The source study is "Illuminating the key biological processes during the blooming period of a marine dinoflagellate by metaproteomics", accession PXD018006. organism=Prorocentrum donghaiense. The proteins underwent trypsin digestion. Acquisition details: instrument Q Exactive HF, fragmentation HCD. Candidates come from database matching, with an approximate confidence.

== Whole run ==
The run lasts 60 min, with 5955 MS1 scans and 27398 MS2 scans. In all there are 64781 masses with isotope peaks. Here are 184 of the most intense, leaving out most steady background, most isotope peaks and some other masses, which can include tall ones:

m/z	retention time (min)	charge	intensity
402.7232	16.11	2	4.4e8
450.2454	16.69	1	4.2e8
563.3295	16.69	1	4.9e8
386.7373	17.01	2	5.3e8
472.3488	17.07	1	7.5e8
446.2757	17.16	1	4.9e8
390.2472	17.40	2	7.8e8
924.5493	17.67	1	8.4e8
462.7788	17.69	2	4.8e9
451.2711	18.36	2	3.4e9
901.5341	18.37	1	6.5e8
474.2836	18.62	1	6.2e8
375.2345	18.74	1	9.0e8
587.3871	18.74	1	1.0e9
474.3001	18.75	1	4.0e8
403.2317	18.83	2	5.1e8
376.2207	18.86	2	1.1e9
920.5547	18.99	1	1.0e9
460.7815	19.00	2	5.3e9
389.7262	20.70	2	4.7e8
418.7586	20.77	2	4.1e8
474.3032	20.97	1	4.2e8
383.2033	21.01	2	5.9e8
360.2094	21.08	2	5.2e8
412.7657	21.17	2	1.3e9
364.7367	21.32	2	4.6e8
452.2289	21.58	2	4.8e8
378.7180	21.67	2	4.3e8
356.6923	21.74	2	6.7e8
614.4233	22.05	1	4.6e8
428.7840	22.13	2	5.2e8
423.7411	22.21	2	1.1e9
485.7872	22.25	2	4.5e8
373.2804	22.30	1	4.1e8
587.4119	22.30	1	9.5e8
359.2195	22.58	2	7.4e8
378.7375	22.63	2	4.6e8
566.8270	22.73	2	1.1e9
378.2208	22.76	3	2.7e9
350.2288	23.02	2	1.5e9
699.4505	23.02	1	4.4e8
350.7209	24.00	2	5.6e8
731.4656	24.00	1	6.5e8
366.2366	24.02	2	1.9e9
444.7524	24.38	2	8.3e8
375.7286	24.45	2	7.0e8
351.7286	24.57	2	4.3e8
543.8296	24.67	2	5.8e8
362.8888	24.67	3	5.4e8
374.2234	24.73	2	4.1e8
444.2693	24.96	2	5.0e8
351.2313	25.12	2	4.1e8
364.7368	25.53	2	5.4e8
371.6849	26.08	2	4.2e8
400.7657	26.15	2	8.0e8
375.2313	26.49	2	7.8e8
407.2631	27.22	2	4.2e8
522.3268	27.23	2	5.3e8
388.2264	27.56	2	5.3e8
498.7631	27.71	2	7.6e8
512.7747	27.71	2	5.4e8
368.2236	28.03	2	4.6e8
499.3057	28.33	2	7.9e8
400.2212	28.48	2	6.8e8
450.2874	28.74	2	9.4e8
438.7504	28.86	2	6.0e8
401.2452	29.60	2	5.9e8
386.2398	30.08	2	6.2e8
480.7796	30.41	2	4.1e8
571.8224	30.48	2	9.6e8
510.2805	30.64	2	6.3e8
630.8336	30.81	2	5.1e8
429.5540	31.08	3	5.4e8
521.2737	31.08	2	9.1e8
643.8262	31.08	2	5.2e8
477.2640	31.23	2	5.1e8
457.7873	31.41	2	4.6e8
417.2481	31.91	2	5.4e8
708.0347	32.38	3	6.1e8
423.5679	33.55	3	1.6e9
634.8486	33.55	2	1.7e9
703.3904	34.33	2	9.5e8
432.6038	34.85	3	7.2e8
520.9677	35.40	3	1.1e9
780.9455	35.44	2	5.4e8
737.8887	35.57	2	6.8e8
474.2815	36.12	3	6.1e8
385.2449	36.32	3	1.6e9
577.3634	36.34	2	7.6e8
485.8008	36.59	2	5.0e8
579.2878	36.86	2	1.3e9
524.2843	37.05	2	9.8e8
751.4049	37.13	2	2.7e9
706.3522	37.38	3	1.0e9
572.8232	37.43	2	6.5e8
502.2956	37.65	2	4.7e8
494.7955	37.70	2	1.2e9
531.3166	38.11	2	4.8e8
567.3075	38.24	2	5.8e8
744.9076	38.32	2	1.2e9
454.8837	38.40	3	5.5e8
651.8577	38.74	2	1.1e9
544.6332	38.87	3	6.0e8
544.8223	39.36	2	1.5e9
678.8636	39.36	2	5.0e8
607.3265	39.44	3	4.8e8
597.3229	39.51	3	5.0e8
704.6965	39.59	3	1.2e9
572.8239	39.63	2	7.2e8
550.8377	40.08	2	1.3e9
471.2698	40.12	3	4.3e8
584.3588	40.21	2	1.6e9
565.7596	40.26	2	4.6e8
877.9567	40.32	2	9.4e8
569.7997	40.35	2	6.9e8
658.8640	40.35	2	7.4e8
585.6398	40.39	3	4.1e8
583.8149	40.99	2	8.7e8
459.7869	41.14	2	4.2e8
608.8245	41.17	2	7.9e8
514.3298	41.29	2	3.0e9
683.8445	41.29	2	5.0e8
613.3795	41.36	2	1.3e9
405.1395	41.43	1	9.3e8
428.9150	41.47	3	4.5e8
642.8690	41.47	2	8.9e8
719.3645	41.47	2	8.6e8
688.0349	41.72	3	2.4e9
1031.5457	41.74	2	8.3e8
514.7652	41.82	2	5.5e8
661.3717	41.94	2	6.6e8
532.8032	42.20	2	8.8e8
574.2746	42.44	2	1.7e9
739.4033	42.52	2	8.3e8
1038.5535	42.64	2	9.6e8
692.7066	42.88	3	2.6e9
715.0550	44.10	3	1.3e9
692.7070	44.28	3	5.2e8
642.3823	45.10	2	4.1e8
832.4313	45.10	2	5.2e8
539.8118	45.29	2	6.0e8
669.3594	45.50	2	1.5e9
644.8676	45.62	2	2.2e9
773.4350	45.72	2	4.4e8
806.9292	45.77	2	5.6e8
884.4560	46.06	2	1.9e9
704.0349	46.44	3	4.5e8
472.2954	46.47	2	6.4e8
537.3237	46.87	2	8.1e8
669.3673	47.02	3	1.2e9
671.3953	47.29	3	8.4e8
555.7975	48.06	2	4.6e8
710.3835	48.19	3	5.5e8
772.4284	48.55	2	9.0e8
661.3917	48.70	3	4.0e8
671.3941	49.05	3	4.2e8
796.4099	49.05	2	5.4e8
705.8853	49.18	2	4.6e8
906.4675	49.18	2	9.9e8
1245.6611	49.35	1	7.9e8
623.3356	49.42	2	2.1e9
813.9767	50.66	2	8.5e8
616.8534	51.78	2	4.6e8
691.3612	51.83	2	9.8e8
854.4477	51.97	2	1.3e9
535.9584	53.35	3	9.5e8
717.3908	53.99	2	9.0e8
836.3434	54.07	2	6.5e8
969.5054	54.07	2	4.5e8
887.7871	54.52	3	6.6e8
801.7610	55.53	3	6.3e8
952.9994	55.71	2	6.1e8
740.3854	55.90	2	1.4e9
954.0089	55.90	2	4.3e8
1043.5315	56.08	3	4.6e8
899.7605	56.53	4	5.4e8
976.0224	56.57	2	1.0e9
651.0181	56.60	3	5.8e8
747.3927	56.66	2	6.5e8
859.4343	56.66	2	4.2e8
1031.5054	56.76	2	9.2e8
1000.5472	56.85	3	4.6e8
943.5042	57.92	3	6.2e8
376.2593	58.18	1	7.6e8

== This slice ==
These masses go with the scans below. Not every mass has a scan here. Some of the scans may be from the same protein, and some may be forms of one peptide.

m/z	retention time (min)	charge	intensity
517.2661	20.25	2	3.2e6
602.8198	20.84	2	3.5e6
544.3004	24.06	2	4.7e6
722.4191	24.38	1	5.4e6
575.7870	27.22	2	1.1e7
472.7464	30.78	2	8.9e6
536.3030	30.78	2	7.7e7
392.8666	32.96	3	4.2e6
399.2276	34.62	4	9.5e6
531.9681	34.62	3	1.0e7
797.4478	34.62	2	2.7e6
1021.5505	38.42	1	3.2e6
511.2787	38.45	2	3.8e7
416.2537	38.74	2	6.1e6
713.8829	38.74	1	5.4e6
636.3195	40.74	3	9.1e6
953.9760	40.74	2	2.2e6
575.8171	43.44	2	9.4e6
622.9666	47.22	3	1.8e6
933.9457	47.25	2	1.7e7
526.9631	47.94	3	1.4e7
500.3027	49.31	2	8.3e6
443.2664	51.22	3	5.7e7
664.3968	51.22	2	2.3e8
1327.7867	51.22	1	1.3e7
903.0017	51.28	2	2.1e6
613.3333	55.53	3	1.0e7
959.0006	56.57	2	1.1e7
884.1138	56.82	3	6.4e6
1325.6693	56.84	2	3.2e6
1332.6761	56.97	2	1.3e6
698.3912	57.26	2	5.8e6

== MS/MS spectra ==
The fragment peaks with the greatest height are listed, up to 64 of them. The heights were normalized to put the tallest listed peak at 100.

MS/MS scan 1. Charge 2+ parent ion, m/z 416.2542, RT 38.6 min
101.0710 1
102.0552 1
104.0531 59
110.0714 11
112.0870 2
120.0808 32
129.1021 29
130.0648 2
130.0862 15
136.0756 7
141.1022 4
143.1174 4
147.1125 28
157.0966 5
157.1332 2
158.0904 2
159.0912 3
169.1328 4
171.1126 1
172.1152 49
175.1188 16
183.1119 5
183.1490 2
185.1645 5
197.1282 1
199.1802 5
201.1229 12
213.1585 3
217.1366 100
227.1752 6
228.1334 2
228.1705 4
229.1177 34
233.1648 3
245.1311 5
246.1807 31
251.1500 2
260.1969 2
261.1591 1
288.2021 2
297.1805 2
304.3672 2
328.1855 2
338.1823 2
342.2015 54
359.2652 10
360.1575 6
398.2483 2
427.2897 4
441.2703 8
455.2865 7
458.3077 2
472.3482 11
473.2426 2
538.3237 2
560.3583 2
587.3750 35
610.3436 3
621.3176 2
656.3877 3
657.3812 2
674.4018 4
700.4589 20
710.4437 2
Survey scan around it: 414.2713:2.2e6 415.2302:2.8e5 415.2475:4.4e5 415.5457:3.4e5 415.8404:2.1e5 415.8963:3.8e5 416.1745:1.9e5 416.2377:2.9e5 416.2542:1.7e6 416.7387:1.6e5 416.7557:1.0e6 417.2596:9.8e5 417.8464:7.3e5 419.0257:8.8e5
Likeliest peptide: MIDLLVK (confidence 90%)
Protein: Uncharacterized protein (PCOR1329_LOCUS11266, A0ABN9QEU9, Prorocentrum cordatum)
Peaks accounted for:
- imm(M), 104.0531
- y1-H2O+, 129.1021
- y1-NH3+, 130.0862
- y1+, 147.1125
- int LV-CO, 185.1645
- int LL-CO, 199.1802
- int ID-CO, 201.1229
- int LV, 213.1585
- a2+, 217.1366
- int LL, 227.1752
- y2-H2O+, 228.1705
- int ID, 229.1177
- b2+, 245.1311
- y2+, 246.1807
- int IDL, 342.2015
- y3+, 359.2652
- b3+, 360.1575
- int DLLV, 441.2703
- int IDLL, 455.2865
- y4+, 472.3482
- b4+, 473.2426
- y5+, 587.3750
- y6+, 700.4589

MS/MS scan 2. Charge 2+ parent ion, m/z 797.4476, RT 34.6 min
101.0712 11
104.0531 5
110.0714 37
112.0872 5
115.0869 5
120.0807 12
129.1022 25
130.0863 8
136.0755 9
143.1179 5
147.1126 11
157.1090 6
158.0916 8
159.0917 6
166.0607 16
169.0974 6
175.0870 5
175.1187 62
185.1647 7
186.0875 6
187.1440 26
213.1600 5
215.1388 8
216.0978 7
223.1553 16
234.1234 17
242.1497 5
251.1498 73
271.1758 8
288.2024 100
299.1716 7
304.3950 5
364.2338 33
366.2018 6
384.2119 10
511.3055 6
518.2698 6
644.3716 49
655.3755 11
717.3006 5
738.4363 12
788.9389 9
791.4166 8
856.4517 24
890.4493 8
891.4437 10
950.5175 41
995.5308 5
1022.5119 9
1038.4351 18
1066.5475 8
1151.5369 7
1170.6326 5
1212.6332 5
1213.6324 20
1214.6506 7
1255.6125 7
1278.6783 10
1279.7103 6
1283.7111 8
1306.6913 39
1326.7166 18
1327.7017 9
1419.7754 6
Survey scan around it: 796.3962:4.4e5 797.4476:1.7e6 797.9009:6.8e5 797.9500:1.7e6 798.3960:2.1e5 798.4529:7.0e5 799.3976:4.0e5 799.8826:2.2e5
Likeliest peptide: LHLFARPDVAGELR (confidence 99%)
Protein: Uncharacterized protein (PCOR1329_LOCUS29325, A0ABN9SH83, Prorocentrum cordatum)
Peaks accounted for:
- imm(H), 110.0714
- imm(R-NH3), 112.0872
- imm(F), 120.0807
- y1-H2O+, 157.1090
- y1-NH3+, 158.0916
- y1+, 175.1187
- a2+, 223.1553
- b2+, 251.1498
- y2-NH3+, 271.1758
- y2+, 288.2024
- b3+, 364.2338
- b4+, 511.3055
- y6+, 644.3716
- b6+, 738.4363
- parent-NH3++, 788.9389
- y8+, 856.4517
- b8+, 950.5175
- y9-NH3+, 995.5308
- y11-NH3+, 1213.6324
- b12+, 1306.6913
- y12-NH3+, 1326.7166
- b13+, 1419.7754

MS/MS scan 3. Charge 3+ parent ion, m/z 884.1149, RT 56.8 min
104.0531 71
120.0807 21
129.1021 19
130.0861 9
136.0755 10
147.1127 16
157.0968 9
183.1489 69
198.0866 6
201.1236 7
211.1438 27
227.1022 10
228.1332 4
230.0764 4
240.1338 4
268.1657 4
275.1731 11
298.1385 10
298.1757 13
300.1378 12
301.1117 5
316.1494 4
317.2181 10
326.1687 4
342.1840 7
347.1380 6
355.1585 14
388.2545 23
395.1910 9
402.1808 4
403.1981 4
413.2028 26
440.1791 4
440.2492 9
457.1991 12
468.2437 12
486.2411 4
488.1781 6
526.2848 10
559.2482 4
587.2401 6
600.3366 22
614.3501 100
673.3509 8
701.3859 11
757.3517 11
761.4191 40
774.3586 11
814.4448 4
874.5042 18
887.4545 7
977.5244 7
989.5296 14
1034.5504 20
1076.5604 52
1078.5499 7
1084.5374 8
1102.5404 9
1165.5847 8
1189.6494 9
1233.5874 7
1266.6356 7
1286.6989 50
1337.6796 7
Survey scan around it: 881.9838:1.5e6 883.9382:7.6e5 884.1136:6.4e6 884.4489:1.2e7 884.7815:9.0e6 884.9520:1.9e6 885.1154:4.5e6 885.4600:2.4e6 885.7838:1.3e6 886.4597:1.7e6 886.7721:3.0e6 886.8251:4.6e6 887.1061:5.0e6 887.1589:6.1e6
Likeliest peptide: GVDNAFGIIGSAMMPISDLFPEAGIK (confidence 99%)
Protein: sulfoacetaldehyde acetyltransferase (PCOR1329_LOCUS12455, A0ABN9QJ84, Prorocentrum cordatum)
Peaks accounted for:
- imm(M), 104.0531
- imm(F), 120.0807
- a2+, 129.1021
- y1-NH3+, 130.0861
- y1+, 147.1127
- b2+, 157.0968
- int PI-CO, 183.1489
- int IS, 201.1236
- int PI, 211.1438
- int PE, 227.1022
- int DN, 230.0764
- int PEA, 298.1385
- int PIS, 298.1757
- int DNA, 301.1117
- int ISD, 316.1494
- y3+, 317.2181
- int MPI, 342.1840
- int GSAM, 347.1380
- int PEAG, 355.1585
- y4+, 388.2545
- int PISD, 413.2028
- b5-NH3+, 440.1791
- b5+, 457.1991
- int PEAGI, 468.2437
- int PISDL, 526.2848
- b6-NH3+, 587.2401
- y6+, 614.3501
- int PISDLF, 673.3509
- b8-NH3+, 757.3517
- y7+, 761.4191
- y8+, 874.5042
- b9+, 887.4545
- y9+, 989.5296
- y10+, 1076.5604
- b12-H2O+, 1084.5374
- y11+, 1189.6494
- b13+, 1233.5874
- y12+, 1286.6989

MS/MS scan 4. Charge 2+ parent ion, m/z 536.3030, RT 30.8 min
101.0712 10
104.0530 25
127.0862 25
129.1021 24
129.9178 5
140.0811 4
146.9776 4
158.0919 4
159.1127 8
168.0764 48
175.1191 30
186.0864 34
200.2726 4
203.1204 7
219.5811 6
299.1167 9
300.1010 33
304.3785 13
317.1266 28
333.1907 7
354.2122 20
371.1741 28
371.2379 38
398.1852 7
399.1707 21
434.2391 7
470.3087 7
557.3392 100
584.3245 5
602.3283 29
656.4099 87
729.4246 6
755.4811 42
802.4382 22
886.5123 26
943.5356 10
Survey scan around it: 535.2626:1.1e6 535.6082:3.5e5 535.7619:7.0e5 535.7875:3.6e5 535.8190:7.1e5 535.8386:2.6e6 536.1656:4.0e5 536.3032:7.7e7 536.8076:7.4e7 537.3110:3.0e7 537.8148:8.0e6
Likeliest peptide: QGMVVSVPVR (confidence 99%)
Protein: N-acetyl-gamma-glutamyl-phosphate reductase dimerisation domain-containing protein (PCOR1329_LOCUS21426, A0ABN9RNN5, Prorocentrum cordatum)
Peaks accounted for:
- a1+, 101.0712
- imm(M), 104.0530
- a2+, 158.0919
- b2-H2O+, 168.0764
- y1+, 175.1191
- b2+, 186.0864
- b3-H2O+, 299.1167
- b3-NH3+, 300.1010
- b3+, 317.1266
- y3-NH3+, 354.2122
- y3+, 371.2379
- b4-H2O+, 398.1852
- b4-NH3+, 399.1707
- y4+, 470.3087
- y5+, 557.3392
- y6+, 656.4099
- y7+, 755.4811
- y8+, 886.5123
- y9+, 943.5356

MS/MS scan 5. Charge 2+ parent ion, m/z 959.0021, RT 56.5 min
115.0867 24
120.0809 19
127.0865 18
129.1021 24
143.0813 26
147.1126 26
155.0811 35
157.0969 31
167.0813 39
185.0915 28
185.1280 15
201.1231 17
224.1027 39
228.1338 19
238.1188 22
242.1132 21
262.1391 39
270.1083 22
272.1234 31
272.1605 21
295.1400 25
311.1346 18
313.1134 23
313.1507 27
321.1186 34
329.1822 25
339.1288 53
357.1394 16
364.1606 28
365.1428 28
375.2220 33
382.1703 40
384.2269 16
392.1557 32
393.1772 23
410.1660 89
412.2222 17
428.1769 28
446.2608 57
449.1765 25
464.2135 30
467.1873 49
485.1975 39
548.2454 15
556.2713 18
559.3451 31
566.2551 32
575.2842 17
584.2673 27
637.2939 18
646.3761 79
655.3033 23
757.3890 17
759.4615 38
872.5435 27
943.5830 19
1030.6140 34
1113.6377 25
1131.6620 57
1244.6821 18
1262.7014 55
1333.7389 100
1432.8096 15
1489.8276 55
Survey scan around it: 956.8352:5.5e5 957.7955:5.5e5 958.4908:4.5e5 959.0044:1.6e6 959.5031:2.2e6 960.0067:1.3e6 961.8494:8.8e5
Likeliest peptide: DGPSAGVAMTSALLSLALDK (confidence 99%)
Protein: Lon proteolytic domain-containing protein (PCOR1329_LOCUS40397, A0ABN9TM32, Prorocentrum cordatum)
Peaks accounted for:
- int GP-CO, 127.0865
- y1-H2O+, 129.1021
- y1+, 147.1126
- int GP, 155.0811
- int GV, 157.0969
- int PS-H2O, 167.0813
- int PS, 185.0915
- int AL, 185.1280
- int LS, 201.1231
- int AGV, 228.1338
- a3+, 242.1132
- y2+, 262.1391
- b3+, 270.1083
- int SAL, 272.1605
- int GPSA, 313.1507
- b4-H2O+, 339.1288
- b4+, 357.1394
- y3+, 375.2220
- b5-H2O+, 410.1660
- b5+, 428.1769
- y4+, 446.2608
- b6-H2O+, 467.1873
- b6+, 485.1975
- a7+, 556.2713
- y5+, 559.3451
- b7-H2O+, 566.2551
- b7+, 584.2673
- b8-H2O+, 637.2939
- y6+, 646.3761
- b8+, 655.3033
- y7+, 759.4615
- y8+, 872.5435
- y9+, 943.5830
- y10+, 1030.6140
- y11+, 1131.6620
- y12-H2O+, 1244.6821
- y12+, 1262.7014
- y13+, 1333.7389
- y14+, 1432.8096
- y15+, 1489.8276

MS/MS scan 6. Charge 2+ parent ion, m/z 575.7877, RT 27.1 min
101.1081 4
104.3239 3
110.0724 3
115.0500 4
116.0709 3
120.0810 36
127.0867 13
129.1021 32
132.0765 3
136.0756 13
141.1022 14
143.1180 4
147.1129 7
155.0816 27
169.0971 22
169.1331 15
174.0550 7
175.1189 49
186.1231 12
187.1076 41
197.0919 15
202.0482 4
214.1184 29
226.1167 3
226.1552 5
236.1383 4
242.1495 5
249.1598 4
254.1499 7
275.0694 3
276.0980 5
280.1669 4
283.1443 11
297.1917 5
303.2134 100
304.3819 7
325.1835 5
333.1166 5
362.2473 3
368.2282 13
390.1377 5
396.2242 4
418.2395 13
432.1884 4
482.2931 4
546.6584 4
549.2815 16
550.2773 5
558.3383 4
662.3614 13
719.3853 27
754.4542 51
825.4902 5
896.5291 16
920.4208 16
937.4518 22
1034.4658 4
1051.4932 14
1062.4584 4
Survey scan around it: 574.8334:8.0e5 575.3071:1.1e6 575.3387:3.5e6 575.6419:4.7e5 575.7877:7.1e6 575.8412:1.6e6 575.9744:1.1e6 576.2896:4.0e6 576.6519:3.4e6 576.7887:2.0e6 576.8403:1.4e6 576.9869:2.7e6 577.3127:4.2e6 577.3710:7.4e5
Likeliest peptide: VNW[Dioxidation]GIMDKR (confidence 50%); alternatively VNW[Dioxidation]GLMDKR (confidence 35%)
Leucine and isoleucine cannot be told apart here.
Protein: Uncharacterized protein (PCOR1329_LOCUS14948, A0ABN9QV20, Prorocentrum cordatum)
Peaks accounted for (first sequence):
- imm(K), 101.1081
- y1+, 175.1189
- a2+, 186.1231
- b2-NH3+, 197.0919
- b2+, 214.1184
- int W[Dioxidation]G, 276.0980
- y2+, 303.2134
- int NW[Dioxidation], 333.1166
- int NW[Dioxidation]G, 390.1377
- y3+, 418.2395
- b3+, 432.1884
- y4+, 549.2815
- y5+, 662.3614
- y6+, 719.3853
- y7-NH3+, 920.4208
- y7+, 937.4518
- y8-NH3+, 1034.4658
- y8+, 1051.4932

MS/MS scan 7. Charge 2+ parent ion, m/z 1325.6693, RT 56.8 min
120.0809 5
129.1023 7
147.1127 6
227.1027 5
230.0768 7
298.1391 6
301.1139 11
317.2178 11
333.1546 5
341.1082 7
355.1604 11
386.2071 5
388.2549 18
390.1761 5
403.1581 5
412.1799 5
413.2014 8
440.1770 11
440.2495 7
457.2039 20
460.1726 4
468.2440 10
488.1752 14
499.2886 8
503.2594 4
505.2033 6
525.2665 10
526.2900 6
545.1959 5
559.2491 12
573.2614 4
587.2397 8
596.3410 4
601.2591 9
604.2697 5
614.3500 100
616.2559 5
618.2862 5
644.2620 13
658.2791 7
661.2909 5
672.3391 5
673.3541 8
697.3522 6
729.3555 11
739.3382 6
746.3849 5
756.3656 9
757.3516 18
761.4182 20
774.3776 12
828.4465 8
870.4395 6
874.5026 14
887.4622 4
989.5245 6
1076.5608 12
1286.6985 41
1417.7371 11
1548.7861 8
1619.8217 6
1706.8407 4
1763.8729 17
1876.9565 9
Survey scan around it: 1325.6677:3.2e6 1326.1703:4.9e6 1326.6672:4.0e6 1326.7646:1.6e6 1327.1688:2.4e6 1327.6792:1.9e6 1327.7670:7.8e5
The same neutral mass as scan 3, in a different charge state and at about the same time. Recurring here: that scan's y3+, y4+, y6+, y7+, y8+, y9+, y10+ and y12+.
Likeliest peptide: GVDNAFGIIGSAMMPISDLFPEAGIK (confidence 99%)
Protein: sulfoacetaldehyde acetyltransferase (PCOR1329_LOCUS12455, A0ABN9QJ84, Prorocentrum cordatum)
Peaks accounted for:
- imm(F), 120.0809
- a2+, 129.1023
- y1+, 147.1127
- int PE, 227.1027
- int DN, 230.0768
- int PEA, 298.1391
- int DNA, 301.1139
- y3+, 317.2178
- int NAF, 333.1546
- int PEAG, 355.1604
- y4+, 388.2549
- int NAFG, 390.1761
- int PISD, 413.2014
- b5-NH3+, 440.1770
- b5+, 457.2039
- int PEAGI, 468.2440
- y5-H2O+, 499.2886
- int PISDL, 526.2900
- b6-NH3+, 587.2397
- y6-H2O+, 596.3410
- b6+, 604.2697
- y6+, 614.3500
- b7-NH3+, 644.2620
- b7+, 661.2909
- int PISDLF, 673.3541
- a8+, 746.3849
- b8-H2O+, 756.3656
- b8-NH3+, 757.3516
- y7+, 761.4182
- b8+, 774.3776
- b9-NH3+, 870.4395
- y8+, 874.5026
- b9+, 887.4622
- y9+, 989.5245
- y10+, 1076.5608
- y12+, 1286.6985
- y13+, 1417.7371
- y14+, 1548.7861
- y15+, 1619.8217
- y16+, 1706.8407
- y17+, 1763.8729
- y18+, 1876.9565

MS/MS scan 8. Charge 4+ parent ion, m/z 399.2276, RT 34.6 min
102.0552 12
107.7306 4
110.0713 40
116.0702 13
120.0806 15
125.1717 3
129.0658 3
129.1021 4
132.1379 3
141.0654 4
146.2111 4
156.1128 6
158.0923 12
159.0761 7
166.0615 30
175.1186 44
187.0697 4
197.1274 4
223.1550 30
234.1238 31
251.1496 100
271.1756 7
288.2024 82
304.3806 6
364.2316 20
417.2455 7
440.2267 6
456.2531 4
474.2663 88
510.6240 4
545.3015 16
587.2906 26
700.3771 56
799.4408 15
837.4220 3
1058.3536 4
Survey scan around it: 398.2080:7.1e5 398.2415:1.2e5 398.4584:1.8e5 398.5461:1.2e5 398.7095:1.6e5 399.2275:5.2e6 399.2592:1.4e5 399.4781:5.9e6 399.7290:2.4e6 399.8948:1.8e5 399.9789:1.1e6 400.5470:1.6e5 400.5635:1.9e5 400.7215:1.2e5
The same neutral mass as scan 2, at another charge and at about the same time. Shared peaks include scan 2's b2+, b3+, y1+ and y2+.
Likeliest peptide: LHLFARPDVAGELR (confidence 99%)
Protein: Uncharacterized protein (PCOR1329_LOCUS29325, A0ABN9SH83, Prorocentrum cordatum)
Peaks accounted for:
- imm(E), 102.0552
- imm(H), 110.0713
- imm(F), 120.0806
- int AG, 129.0658
- y1-NH3+, 158.0923
- int GE-CO, 159.0761
- y1+, 175.1186
- int GE, 187.0697
- a2+, 223.1550
- b2+, 251.1496
- y2-NH3+, 271.1756
- y2+, 288.2024
- b3+, 364.2316
- y3+, 417.2455
- int ARPD, 440.2267
- y4-H2O+, 456.2531
- y4+, 474.2663
- y5+, 545.3015

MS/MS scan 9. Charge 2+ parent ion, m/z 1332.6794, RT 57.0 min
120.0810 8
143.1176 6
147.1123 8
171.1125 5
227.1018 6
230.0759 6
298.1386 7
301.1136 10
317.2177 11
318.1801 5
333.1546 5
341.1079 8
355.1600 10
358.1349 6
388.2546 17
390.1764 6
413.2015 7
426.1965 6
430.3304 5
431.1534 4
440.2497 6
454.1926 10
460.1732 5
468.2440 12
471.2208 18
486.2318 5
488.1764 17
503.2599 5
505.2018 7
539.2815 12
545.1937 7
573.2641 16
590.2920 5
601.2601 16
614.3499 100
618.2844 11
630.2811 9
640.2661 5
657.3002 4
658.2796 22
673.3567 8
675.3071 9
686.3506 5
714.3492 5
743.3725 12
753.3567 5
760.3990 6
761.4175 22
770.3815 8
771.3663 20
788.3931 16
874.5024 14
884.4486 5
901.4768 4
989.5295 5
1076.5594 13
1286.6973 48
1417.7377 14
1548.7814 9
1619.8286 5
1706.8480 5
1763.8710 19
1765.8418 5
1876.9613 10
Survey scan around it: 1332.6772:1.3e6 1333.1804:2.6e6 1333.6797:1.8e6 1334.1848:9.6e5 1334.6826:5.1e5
Likeliest peptide: unassigned

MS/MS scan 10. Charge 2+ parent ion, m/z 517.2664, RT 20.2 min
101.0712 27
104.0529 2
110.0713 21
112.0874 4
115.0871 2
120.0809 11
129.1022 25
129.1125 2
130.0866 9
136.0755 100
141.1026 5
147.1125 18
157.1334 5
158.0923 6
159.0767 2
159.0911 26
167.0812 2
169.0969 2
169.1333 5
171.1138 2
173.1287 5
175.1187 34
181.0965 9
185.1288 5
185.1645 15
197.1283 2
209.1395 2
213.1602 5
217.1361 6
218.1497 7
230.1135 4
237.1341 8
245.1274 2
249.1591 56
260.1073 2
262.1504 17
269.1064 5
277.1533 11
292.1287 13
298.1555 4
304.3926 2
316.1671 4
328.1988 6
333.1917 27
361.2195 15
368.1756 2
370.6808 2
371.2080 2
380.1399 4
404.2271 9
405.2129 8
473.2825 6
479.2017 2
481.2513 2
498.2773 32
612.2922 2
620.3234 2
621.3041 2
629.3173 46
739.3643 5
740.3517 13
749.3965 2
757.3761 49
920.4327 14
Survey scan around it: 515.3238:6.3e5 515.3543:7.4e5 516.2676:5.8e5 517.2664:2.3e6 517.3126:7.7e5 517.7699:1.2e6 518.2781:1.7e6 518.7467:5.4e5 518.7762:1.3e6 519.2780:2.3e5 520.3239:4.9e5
Likeliest peptide: LYQMHVSR (confidence 99%)
Protein: Cytochrome b5 heme-binding domain-containing protein (PCOR1329_LOCUS64508, A0ABN9W6M0, Prorocentrum cordatum)
Peaks accounted for:
- imm(Q), 101.0712
- imm(M), 104.0529
- imm(H), 110.0713
- imm(R-NH3), 112.0874
- imm(R), 129.1125
- imm(Y), 136.0755
- y1-NH3+, 158.0923
- y1+, 175.1187
- int HV-CO, 209.1395
- int HV, 237.1341
- a2+, 249.1591
- int QM, 260.1073
- y2+, 262.1504
- int MH, 269.1064
- b2+, 277.1533
- int YQ, 292.1287
- y3+, 361.2195
- int MHV, 368.1756
- y6-NH3++, 370.6808
- b3+, 405.2129
- y4-NH3+, 481.2513
- y4+, 498.2773
- y5-NH3+, 612.2922
- y5+, 629.3173
- y6-H2O+, 739.3643
- y6-NH3+, 740.3517
- y6+, 757.3761
- y7+, 920.4327

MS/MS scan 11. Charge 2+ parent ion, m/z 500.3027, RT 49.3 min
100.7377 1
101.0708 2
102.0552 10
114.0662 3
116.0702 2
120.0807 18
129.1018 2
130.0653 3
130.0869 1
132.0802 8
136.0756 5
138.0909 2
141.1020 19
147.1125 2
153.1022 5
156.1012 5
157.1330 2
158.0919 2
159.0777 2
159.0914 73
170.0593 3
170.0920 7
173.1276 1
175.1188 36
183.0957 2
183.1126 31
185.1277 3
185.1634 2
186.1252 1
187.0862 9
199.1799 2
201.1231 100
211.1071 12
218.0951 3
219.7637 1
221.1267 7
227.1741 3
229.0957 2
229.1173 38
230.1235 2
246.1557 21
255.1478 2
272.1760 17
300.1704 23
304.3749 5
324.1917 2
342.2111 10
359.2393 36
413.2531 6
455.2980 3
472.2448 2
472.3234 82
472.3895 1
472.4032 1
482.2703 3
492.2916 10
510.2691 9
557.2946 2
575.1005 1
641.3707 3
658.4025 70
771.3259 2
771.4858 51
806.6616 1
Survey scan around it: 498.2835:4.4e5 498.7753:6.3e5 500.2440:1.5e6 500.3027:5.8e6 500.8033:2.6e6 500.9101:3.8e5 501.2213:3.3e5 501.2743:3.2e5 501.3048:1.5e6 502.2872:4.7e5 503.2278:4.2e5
Likeliest peptide: EVLWLLAR (confidence 98%)
Protein: Reverse transcriptase domain-containing protein (PCOR1329_LOCUS18982, A0ABN9RA72, Prorocentrum cordatum)
Peaks accounted for:
- a1+, 102.0552
- int LA-CO, 157.1330
- y1-NH3+, 158.0919
- imm(W), 159.0914
- y1+, 175.1188
- int LA, 185.1277
- int LL-CO, 199.1799
- a2+, 201.1231
- b2-H2O+, 211.1071
- int LL, 227.1741
- b2+, 229.1173
- b2+ M+1, 230.1235
- y2+, 246.1557
- int LW-CO, 272.1760
- int LW, 300.1704
- b3-H2O+, 324.1917
- y3-NH3+, 342.2111
- y3+, 359.2393
- int LWL, 413.2531
- y4-NH3+, 455.2980
- y4+, 472.3234
- b4-H2O+, 510.2691
- b5+, 641.3707
- y5+, 658.4025
- y6+, 771.4858

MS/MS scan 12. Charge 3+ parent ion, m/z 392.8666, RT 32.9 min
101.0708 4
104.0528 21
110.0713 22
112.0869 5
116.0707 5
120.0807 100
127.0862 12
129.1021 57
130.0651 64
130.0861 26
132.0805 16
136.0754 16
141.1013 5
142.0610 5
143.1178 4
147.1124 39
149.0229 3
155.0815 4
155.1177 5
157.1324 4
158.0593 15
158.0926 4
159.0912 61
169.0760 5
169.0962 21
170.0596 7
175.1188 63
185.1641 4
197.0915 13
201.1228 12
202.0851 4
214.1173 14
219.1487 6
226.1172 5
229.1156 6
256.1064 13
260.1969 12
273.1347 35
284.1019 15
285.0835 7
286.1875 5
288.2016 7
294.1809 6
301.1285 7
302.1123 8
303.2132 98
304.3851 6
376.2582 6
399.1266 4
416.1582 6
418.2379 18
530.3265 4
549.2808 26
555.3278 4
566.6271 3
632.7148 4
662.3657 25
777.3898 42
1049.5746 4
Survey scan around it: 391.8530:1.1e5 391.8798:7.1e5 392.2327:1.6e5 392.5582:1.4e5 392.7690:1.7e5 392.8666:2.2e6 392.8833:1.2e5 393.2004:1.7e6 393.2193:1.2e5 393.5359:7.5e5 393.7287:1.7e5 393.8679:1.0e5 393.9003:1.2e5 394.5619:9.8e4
Likeliest peptide: VNWDLMDKR (confidence 99%)
Protein: Uncharacterized protein (PCOR1329_LOCUS14948, A0ABN9QV20, Prorocentrum cordatum)
Peaks accounted for:
- imm(M), 104.0528
- imm(R-NH3), 112.0869
- y1-NH3+, 158.0926
- imm(W), 159.0912
- y1+, 175.1188
- b2-NH3+, 197.0915
- b2+, 214.1173
- y2-NH3+, 286.1875
- y2+, 303.2132
- int NWD, 416.1582
- y3+, 418.2379
- y4+, 549.2808
- y5+, 662.3657
- y6+, 777.3898

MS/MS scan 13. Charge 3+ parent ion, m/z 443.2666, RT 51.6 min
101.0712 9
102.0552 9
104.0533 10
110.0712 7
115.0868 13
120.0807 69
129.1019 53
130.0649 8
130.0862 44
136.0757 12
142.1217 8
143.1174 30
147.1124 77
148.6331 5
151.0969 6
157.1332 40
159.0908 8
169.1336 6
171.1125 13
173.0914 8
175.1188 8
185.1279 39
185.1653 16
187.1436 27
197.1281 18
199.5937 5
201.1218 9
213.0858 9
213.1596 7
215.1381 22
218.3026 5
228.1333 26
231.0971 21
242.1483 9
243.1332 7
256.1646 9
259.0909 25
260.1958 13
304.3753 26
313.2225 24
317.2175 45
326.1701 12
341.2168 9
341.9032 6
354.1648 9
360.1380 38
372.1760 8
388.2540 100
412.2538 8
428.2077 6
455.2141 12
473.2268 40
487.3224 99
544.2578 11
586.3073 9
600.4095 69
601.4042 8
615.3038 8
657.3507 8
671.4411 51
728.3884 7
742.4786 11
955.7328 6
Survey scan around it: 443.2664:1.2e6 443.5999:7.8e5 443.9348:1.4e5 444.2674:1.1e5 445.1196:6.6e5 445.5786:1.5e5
Likeliest peptide: LTEEIAALVAGIK (confidence 99%)
Protein: Uncharacterized protein (PCOR1329_LOCUS11266, A0ABN9QEU9, Prorocentrum cordatum)
Peaks accounted for:
- imm(E), 102.0552
- y1-H2O+, 129.1019
- y1-NH3+, 130.0862
- int VA-CO, 143.1174
- y1+, 147.1124
- int IA-CO, 157.1332
- int VA, 171.1125
- int IA, 185.1279
- int LV-CO, 185.1653
- a2+, 187.1436
- b2-H2O+, 197.1281
- int TE-H2O, 213.0858
- int LV, 213.1596
- b2+, 215.1381
- int VAG, 228.1333
- int TE, 231.0971
- int AGI, 242.1483
- int EI, 243.1332
- int IAA, 256.1646
- int EE, 259.0909
- y2+, 260.1958
- y3+, 317.2175
- b3-H2O+, 326.1701
- int LVAG, 341.2168
- int EEI-H2O, 354.1648
- int TEE, 360.1380
- int EEI, 372.1760
- y4+, 388.2540
- b4-H2O+, 455.2141
- b4+, 473.2268
- y5+, 487.3224
- b5+, 586.3073
- y6+, 600.4095
- b6+, 657.3507
- y7+, 671.4411
- y8+, 742.4786

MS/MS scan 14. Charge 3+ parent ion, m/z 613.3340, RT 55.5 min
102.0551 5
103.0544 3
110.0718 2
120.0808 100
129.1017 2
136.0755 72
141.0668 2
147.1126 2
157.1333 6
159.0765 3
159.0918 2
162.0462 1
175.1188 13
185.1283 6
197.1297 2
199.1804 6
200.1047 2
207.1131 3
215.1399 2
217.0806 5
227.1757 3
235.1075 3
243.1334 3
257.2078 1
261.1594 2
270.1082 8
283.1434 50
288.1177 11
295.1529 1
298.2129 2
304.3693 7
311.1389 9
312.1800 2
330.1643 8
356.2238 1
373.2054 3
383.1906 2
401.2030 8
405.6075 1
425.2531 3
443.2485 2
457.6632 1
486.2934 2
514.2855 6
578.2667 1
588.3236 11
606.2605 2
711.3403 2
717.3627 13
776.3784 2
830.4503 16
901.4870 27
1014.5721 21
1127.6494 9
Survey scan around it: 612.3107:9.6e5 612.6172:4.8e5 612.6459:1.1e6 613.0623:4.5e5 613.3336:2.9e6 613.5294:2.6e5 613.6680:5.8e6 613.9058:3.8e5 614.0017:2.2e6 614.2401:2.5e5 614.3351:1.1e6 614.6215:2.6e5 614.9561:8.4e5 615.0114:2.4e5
Likeliest peptide: FYASEILLAIEYLHR (confidence 99%)
Protein: Protein kinase domain-containing protein (PCOR1329_LOCUS80874, A0ABN9Y2Q4, Prorocentrum cordatum)
Peaks accounted for:
- imm(E), 102.0551
- imm(H), 110.0718
- imm(F), 120.0808
- imm(Y), 136.0755
- int AS-H2O, 141.0668
- int LA-CO, 157.1333
- int AS, 159.0765
- y1+, 175.1188
- int LA, 185.1283
- int IL-CO, 199.1804
- int YA-CO, 207.1131
- int EI-CO, 215.1399
- int SE, 217.0806
- int IL, 227.1757
- int YA, 235.1075
- int EI, 243.1334
- int ASE-H2O, 270.1082
- a2+, 283.1434
- int ASE, 288.1177
- y2-NH3+, 295.1529
- int LLA, 298.2129
- b2+, 311.1389
- y2+, 312.1800
- int SEI, 330.1643
- int ASEI, 401.2030
- int SEIL, 443.2485
- y4+, 588.3236
- b6+, 711.3403
- y5+, 717.3627
- y6+, 830.4503
- y7+, 901.4870
- y8+, 1014.5721
- y9+, 1127.6494

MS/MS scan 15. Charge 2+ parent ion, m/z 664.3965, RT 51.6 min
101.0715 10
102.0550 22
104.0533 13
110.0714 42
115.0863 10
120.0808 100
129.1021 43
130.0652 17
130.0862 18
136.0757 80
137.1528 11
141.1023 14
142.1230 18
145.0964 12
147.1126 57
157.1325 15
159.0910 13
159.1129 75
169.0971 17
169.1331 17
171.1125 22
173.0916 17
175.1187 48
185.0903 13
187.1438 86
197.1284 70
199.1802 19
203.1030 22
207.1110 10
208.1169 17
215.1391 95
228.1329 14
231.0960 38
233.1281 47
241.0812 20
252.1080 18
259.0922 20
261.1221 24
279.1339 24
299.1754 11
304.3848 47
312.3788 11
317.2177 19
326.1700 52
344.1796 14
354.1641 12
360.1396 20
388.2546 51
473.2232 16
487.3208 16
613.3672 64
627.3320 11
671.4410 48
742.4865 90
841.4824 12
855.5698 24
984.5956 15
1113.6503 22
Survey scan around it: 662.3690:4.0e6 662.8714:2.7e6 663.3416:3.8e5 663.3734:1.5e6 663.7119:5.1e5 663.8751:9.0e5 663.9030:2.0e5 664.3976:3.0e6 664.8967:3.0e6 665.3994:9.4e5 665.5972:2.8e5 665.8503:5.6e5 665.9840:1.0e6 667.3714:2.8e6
Same neutral mass as scan 13, in a different charge state and at about the same time. Recurring here: scan 13's b2+, b4+, y1+, y3+, y4+, y5+, y7+ and y8+.
Likeliest peptide: LTEEIAALVAGIK (confidence 99%)
Protein: Uncharacterized protein (PCOR1329_LOCUS11266, A0ABN9QEU9, Prorocentrum cordatum)
Peaks accounted for:
- imm(E), 102.0550
- y1-H2O+, 129.1021
- y1-NH3+, 130.0862
- y1+, 147.1126
- a2+, 187.1438
- b2-H2O+, 197.1284
- b2+, 215.1391
- int VAG, 228.1329
- y3+, 317.2177
- b3-H2O+, 326.1700
- b3+, 344.1796
- int TEE, 360.1396
- y4+, 388.2546
- b4+, 473.2232
- y5+, 487.3208
- y7+, 671.4410
- y8+, 742.4865
- b8+, 841.4824
- y9+, 855.5698
- y10+, 984.5956
- y11+, 1113.6503

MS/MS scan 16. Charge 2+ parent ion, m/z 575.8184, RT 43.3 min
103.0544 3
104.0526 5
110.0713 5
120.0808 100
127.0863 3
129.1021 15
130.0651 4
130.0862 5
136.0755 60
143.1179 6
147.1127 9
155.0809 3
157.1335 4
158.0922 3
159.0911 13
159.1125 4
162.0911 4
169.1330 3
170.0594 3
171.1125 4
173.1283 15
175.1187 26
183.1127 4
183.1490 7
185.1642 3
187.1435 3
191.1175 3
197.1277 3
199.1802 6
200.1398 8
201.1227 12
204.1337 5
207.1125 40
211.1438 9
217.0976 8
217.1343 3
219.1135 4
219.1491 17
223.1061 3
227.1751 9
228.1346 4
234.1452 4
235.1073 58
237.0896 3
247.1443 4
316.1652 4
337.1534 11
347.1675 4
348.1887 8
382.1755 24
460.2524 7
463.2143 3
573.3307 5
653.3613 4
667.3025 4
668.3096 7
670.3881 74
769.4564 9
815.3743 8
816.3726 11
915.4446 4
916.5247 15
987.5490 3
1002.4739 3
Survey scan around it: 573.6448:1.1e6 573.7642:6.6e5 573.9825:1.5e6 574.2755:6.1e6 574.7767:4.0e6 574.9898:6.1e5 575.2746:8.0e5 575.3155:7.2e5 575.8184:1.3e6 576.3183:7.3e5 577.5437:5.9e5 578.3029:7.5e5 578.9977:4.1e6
Likeliest peptide: YAFVPLIGDR (confidence 99%)
Protein: Uncharacterized protein (PCOR1329_LOCUS8266, A0ABN9Q2Q9, Prorocentrum cordatum)
Peaks accounted for:
- imm(F), 120.0808
- imm(Y), 136.0755
- int IG-CO, 143.1179
- y1-NH3+, 158.0922
- int VP-CO, 169.1330
- int IG, 171.1125
- y1+, 175.1187
- int PL-CO, 183.1490
- int AF-CO, 191.1175
- int VP, 197.1277
- int LI-CO, 199.1802
- a2+, 207.1125
- int PL, 211.1438
- b2-H2O+, 217.0976
- int AF, 219.1135
- int FV-CO, 219.1491
- int LI, 227.1751
- b2+, 235.1073
- int FV, 247.1443
- y3+, 347.1675
- b3+, 382.1755
- y4+, 460.2524
- y5+, 573.3307
- y6-NH3+, 653.3613
- y6+, 670.3881
- y7+, 769.4564
- y8+, 916.5247

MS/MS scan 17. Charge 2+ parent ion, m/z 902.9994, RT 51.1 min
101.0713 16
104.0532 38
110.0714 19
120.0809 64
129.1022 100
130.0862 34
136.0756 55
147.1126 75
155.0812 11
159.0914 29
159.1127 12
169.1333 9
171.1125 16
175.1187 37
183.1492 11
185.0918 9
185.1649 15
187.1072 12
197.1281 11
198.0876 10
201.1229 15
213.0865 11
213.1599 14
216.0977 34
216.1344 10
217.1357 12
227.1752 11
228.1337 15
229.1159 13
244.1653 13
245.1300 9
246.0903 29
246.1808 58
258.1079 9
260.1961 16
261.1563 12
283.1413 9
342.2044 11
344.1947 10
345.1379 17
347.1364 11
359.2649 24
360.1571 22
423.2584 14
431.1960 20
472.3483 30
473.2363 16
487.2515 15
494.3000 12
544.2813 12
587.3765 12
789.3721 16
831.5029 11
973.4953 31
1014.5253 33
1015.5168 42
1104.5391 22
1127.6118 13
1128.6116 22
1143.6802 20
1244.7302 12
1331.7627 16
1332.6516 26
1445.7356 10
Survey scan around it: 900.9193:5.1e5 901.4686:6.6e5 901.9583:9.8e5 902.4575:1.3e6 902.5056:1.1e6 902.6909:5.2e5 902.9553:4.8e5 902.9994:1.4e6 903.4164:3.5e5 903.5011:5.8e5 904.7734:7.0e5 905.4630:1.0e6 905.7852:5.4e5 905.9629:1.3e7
Likeliest peptide: KGQESTGVVAM[Oxidation]IDLLVK isolated at M+1 (confidence 90%)
Protein: Uncharacterized protein (PCOR1329_LOCUS11266, A0ABN9QEU9, Prorocentrum cordatum)
Peaks accounted for:
- imm(Q), 101.0713
- imm(M), 104.0532
- y1-H2O+, 129.1022
- y1-NH3+, 130.0862
- y1+, 147.1126
- y2+, 246.1808
- int IDL, 342.2044
- int QES, 345.1379
- y3+, 359.2649
- y4+, 472.3483
- y5+, 587.3765
- b11+, 1104.5391
- b13+, 1332.6516
- b14+, 1445.7356

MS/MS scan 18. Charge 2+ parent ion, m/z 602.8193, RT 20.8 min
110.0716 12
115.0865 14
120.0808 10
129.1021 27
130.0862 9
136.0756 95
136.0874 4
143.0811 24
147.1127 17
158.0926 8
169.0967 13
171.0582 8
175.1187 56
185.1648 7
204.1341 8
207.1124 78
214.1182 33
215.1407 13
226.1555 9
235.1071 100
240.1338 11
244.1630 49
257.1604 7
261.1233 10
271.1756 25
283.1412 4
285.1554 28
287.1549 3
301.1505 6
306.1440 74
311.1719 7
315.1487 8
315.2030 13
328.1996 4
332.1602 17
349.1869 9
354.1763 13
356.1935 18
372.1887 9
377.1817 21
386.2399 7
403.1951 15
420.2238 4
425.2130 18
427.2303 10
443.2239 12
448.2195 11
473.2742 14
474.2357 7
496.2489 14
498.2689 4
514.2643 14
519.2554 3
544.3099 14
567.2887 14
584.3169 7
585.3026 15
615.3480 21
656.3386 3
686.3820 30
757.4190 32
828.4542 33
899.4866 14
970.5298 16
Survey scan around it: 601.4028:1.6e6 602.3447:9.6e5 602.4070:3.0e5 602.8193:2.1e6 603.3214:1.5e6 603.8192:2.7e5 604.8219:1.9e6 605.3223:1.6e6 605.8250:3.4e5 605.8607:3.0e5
Likeliest peptide: not identified

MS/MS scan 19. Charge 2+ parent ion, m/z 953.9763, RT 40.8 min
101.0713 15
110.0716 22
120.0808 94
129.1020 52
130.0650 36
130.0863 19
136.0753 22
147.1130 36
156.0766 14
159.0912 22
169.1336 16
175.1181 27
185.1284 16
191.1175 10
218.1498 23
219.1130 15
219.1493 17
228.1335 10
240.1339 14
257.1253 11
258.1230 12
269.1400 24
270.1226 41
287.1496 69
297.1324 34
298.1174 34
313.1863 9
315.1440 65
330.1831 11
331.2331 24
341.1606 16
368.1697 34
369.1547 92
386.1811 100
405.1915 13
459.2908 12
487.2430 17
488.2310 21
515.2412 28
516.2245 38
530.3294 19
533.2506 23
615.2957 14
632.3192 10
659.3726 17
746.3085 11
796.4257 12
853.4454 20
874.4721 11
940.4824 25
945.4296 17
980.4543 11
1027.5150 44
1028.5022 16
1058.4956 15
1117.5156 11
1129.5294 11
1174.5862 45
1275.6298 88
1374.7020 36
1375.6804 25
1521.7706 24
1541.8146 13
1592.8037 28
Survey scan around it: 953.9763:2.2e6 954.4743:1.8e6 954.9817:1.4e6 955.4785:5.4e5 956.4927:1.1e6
Likeliest peptide: QWAFVTFSSGHEAQLAK (confidence 99%)
Protein: RRM domain-containing protein (PCOR1329_LOCUS14028, A0ABN9QQB8, Prorocentrum cordatum)
Peaks accounted for:
- a1+, 101.0713
- imm(H), 110.0716
- imm(F), 120.0808
- y1-H2O+, 129.1020
- y1-NH3+, 130.0863
- y1+, 147.1130
- imm(W), 159.0912
- int LA, 185.1284
- int AF-CO, 191.1175
- y2+, 218.1498
- int AF, 219.1130
- int WA, 258.1230
- a2+, 287.1496
- b2-H2O+, 297.1324
- b2-NH3+, 298.1174
- int AQL, 313.1863
- b2+, 315.1440
- y3+, 331.2331
- b3-H2O+, 368.1697
- b3-NH3+, 369.1547
- b3+, 386.1811
- int WAF, 405.1915
- y4+, 459.2908
- b4-H2O+, 515.2412
- b4-NH3+, 516.2245
- y5+, 530.3294
- b4+, 533.2506
- b5-NH3+, 615.2957
- b5+, 632.3192
- y6+, 659.3726
- y7+, 796.4257
- y8+, 853.4454
- y9+, 940.4824
- y10+, 1027.5150
- y11+, 1174.5862
- y12+, 1275.6298
- y13+, 1374.7020
- y14+, 1521.7706
- y15+, 1592.8037

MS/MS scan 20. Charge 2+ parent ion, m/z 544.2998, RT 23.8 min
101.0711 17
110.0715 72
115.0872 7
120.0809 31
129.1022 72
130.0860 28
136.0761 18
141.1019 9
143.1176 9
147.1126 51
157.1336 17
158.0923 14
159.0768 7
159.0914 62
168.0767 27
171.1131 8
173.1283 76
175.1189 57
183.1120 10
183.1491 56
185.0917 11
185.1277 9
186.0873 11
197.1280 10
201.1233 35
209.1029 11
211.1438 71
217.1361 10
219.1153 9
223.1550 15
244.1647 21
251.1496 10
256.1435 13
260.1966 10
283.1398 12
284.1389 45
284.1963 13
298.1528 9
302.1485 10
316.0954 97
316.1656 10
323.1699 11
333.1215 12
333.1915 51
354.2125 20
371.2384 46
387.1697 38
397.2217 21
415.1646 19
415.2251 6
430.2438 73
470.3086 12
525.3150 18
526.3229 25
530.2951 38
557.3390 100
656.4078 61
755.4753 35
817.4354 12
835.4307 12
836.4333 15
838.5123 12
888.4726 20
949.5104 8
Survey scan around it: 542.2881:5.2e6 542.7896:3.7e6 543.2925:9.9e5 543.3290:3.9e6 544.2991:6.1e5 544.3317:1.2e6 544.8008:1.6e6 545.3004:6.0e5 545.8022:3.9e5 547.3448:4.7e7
Compared with scan 4, this peptide measures about 15.99 Da heavier. Shared peaks include scan 4's b2+, y1+, y3+, y4+, y5+, y6+ and y7+. Shifted by that mass: scan 4's b3+ to 333.1215.
Likeliest peptide: QGM[Oxidation]VVSVPVR (confidence 99%)
Protein: N-acetyl-gamma-glutamyl-phosphate reductase dimerisation domain-containing protein (PCOR1329_LOCUS21426, A0ABN9RNN5, Prorocentrum cordatum)
Peaks accounted for:
- a1+, 101.0711
- a2+, 158.0923
- b2-H2O+, 168.0767
- y1+, 175.1189
- b2+, 186.0873
- b3-NH3+, 316.0954
- b3+, 333.1215
- y3-NH3+, 354.2125
- y3+, 371.2384
- b4-NH3+, 415.1646
- y4+, 470.3086
- y5+, 557.3390
- y6+, 656.4078
- y7+, 755.4753
- y8-CH4SO+, 838.5123

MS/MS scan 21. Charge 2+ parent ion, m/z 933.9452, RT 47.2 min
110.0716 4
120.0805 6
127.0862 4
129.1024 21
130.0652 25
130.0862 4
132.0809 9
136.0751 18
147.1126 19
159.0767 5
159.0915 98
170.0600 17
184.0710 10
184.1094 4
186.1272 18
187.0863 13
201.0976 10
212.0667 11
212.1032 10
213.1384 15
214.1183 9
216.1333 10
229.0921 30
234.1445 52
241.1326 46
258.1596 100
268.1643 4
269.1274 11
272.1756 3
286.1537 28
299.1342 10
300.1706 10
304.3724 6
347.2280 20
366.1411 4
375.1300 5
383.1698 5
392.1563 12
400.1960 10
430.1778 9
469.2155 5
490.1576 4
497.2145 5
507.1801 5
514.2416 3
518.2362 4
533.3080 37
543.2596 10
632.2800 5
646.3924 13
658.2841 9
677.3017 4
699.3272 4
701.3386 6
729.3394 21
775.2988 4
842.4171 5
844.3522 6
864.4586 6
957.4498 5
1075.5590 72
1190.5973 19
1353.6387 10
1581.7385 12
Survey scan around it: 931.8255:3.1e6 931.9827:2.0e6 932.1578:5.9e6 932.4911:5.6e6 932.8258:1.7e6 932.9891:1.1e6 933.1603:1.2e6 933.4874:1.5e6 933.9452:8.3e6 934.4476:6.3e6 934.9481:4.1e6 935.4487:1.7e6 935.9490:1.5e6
Likeliest peptide: WVNNYDPNSMLWISK (confidence 99%)
Protein: AB hydrolase-1 domain-containing protein (PCOR1329_LOCUS13080, A0ABN9QQ52, Prorocentrum cordatum)
Peaks accounted for:
- y1-H2O+, 129.1024
- y1-NH3+, 130.0862
- imm(Y), 136.0751
- y1+, 147.1126
- imm(W), 159.0915
- int PN-CO, 184.1094
- int NN-CO, 201.0976
- int PN, 212.1032
- int VN, 214.1183
- y2-H2O+, 216.1333
- int NN, 229.0921
- y2+, 234.1445
- a2+, 258.1596
- int LW-CO, 272.1756
- b2+, 286.1537
- int PNS, 299.1342
- int LW, 300.1706
- y3+, 347.2280
- b3-NH3+, 383.1698
- int NNY, 392.1563
- b3+, 400.1960
- int PNSM, 430.1778
- b4-NH3+, 497.2145
- int NNYD, 507.1801
- b4+, 514.2416
- y4+, 533.3080
- int PNSML, 543.2596
- y5+, 646.3924
- b5+, 677.3017
- int PNSMLW, 729.3394
- b6-NH3+, 775.2988
- y7+, 864.4586
- y9+, 1075.5590
- y10+, 1190.5973
- y11+, 1353.6387
- y13+, 1581.7385

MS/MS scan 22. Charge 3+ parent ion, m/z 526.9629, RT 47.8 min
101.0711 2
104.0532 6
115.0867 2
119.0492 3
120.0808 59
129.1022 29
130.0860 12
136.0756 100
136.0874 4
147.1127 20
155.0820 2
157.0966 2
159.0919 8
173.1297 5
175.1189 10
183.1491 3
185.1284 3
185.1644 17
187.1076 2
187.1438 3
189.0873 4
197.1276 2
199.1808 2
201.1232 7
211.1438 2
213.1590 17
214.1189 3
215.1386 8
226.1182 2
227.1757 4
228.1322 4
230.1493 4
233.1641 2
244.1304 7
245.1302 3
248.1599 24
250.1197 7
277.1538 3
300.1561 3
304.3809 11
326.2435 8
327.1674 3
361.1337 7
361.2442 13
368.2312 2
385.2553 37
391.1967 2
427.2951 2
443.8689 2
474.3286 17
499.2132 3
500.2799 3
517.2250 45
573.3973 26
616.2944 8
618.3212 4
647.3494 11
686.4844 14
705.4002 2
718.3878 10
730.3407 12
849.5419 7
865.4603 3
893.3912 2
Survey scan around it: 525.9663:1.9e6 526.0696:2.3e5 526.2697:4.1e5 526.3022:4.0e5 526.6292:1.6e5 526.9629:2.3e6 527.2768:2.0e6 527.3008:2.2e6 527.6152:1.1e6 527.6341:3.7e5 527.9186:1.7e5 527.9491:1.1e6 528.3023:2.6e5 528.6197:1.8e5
Likeliest peptide: unknown

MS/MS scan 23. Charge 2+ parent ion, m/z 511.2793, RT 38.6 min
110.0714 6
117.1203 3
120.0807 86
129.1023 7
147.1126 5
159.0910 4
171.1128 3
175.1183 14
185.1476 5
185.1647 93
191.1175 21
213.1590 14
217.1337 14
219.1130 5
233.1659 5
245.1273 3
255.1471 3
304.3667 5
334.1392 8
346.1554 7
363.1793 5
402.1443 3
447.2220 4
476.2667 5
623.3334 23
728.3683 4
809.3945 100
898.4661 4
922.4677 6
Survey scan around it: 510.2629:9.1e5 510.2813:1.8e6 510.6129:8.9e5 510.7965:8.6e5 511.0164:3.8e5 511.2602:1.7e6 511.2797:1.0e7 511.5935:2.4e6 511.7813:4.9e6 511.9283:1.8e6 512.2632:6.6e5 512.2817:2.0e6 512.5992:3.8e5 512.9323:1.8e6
Likeliest peptide: VIGEFIMGR (confidence 95%)
Protein: Uncharacterized protein (PCOR1329_LOCUS43940, A0ABN9TZZ2, Prorocentrum cordatum)
Peaks accounted for:
- imm(F), 120.0807
- int IG, 171.1128
- y1+, 175.1183
- a2+, 185.1647
- b2+, 213.1590
- int GEF, 334.1392
- y3-NH3+, 346.1554
- y3+, 363.1793
- int IGEF, 447.2220
- y4+, 476.2667
- y5+, 623.3334
- y7+, 809.3945

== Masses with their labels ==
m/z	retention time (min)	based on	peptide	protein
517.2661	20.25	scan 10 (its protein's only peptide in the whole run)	LYQMHVSR	Cytochrome b5 heme-binding domain-containing protein (A0ABN9W6M0) (rests on one peptide)
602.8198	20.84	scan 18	no label	-
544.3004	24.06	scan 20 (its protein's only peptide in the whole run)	QGM[Oxidation]VVSVPVR	N-acetyl-gamma-glutamyl-phosphate reductase dimerisation domain-containing protein (A0ABN9RNN5) (rests on one peptide)
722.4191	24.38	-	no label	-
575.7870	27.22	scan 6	VNW[Dioxidation]GIMDKR (I or L uncertain)	Uncharacterized protein (A0ABN9QV20)
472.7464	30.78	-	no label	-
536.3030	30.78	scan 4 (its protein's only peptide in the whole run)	QGMVVSVPVR	N-acetyl-gamma-glutamyl-phosphate reductase dimerisation domain-containing protein (A0ABN9RNN5) (rests on one peptide)
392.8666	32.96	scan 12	VNWDLMDKR	Uncharacterized protein (A0ABN9QV20)
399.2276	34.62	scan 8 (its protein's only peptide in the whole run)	LHLFARPDVAGELR	Uncharacterized protein (A0ABN9SH83) (rests on one peptide)
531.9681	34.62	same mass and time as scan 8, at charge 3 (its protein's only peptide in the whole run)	LHLFARPDVAGELR	Uncharacterized protein (A0ABN9SH83) (rests on one peptide)
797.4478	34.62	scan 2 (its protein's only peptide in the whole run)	LHLFARPDVAGELR	Uncharacterized protein (A0ABN9SH83) (rests on one peptide)
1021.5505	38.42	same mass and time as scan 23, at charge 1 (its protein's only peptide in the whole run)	VIGEFIMGR	Uncharacterized protein (A0ABN9TZZ2) (rests on one peptide)
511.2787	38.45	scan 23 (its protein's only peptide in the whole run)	VIGEFIMGR	Uncharacterized protein (A0ABN9TZZ2) (rests on one peptide)
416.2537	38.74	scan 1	MIDLLVK	Uncharacterized protein (A0ABN9QEU9)
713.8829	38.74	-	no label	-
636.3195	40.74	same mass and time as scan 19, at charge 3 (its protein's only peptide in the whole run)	QWAFVTFSSGHEAQLAK	RRM domain-containing protein (A0ABN9QQB8) (rests on one peptide)
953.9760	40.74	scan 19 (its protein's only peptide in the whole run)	QWAFVTFSSGHEAQLAK	RRM domain-containing protein (A0ABN9QQB8) (rests on one peptide)
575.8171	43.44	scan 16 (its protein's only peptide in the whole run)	YAFVPLIGDR	Uncharacterized protein (A0ABN9Q2Q9) (rests on one peptide)
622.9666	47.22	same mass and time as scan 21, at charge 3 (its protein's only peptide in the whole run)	WVNNYDPNSMLWISK	AB hydrolase-1 domain-containing protein (A0ABN9QQ52) (rests on one peptide)
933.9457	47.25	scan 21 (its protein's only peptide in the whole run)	WVNNYDPNSMLWISK	AB hydrolase-1 domain-containing protein (A0ABN9QQ52) (rests on one peptide)
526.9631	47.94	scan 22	no label	-
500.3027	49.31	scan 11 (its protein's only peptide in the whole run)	EVLWLLAR	Reverse transcriptase domain-containing protein (A0ABN9RA72) (rests on one peptide)
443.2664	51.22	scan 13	LTEEIAALVAGIK	Uncharacterized protein (A0ABN9QEU9)
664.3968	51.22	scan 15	LTEEIAALVAGIK	Uncharacterized protein (A0ABN9QEU9)
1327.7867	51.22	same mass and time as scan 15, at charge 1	LTEEIAALVAGIK	Uncharacterized protein (A0ABN9QEU9)
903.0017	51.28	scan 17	KGQESTGVVAM[Oxidation]IDLLVK isolated at M+1	Uncharacterized protein (A0ABN9QEU9)
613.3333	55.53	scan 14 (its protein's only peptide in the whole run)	FYASEILLAIEYLHR	Protein kinase domain-containing protein (A0ABN9Y2Q4) (rests on one peptide)
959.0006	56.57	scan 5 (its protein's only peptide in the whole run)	DGPSAGVAMTSALLSLALDK	Lon proteolytic domain-containing protein (A0ABN9TM32) (rests on one peptide)
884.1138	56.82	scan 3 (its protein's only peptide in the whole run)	GVDNAFGIIGSAMMPISDLFPEAGIK	sulfoacetaldehyde acetyltransferase (A0ABN9QJ84) (rests on one peptide)
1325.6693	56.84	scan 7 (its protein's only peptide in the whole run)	GVDNAFGIIGSAMMPISDLFPEAGIK	sulfoacetaldehyde acetyltransferase (A0ABN9QJ84) (rests on one peptide)
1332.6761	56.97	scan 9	no label	-
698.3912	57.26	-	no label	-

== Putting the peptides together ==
- Scans 1, 13, 15 and 17: 3 peptides of Uncharacterized protein (PCOR1329_LOCUS11266, A0ABN9QEU9, Prorocentrum cordatum). These scans cover residues 83-95 and 218-234 of its 349 residues.
- Scans 6 and 12: 2 peptides of Uncharacterized protein (PCOR1329_LOCUS14948, A0ABN9QV20, Prorocentrum cordatum). These scans cover residues 29-37 and 633-641 of its 651 residues.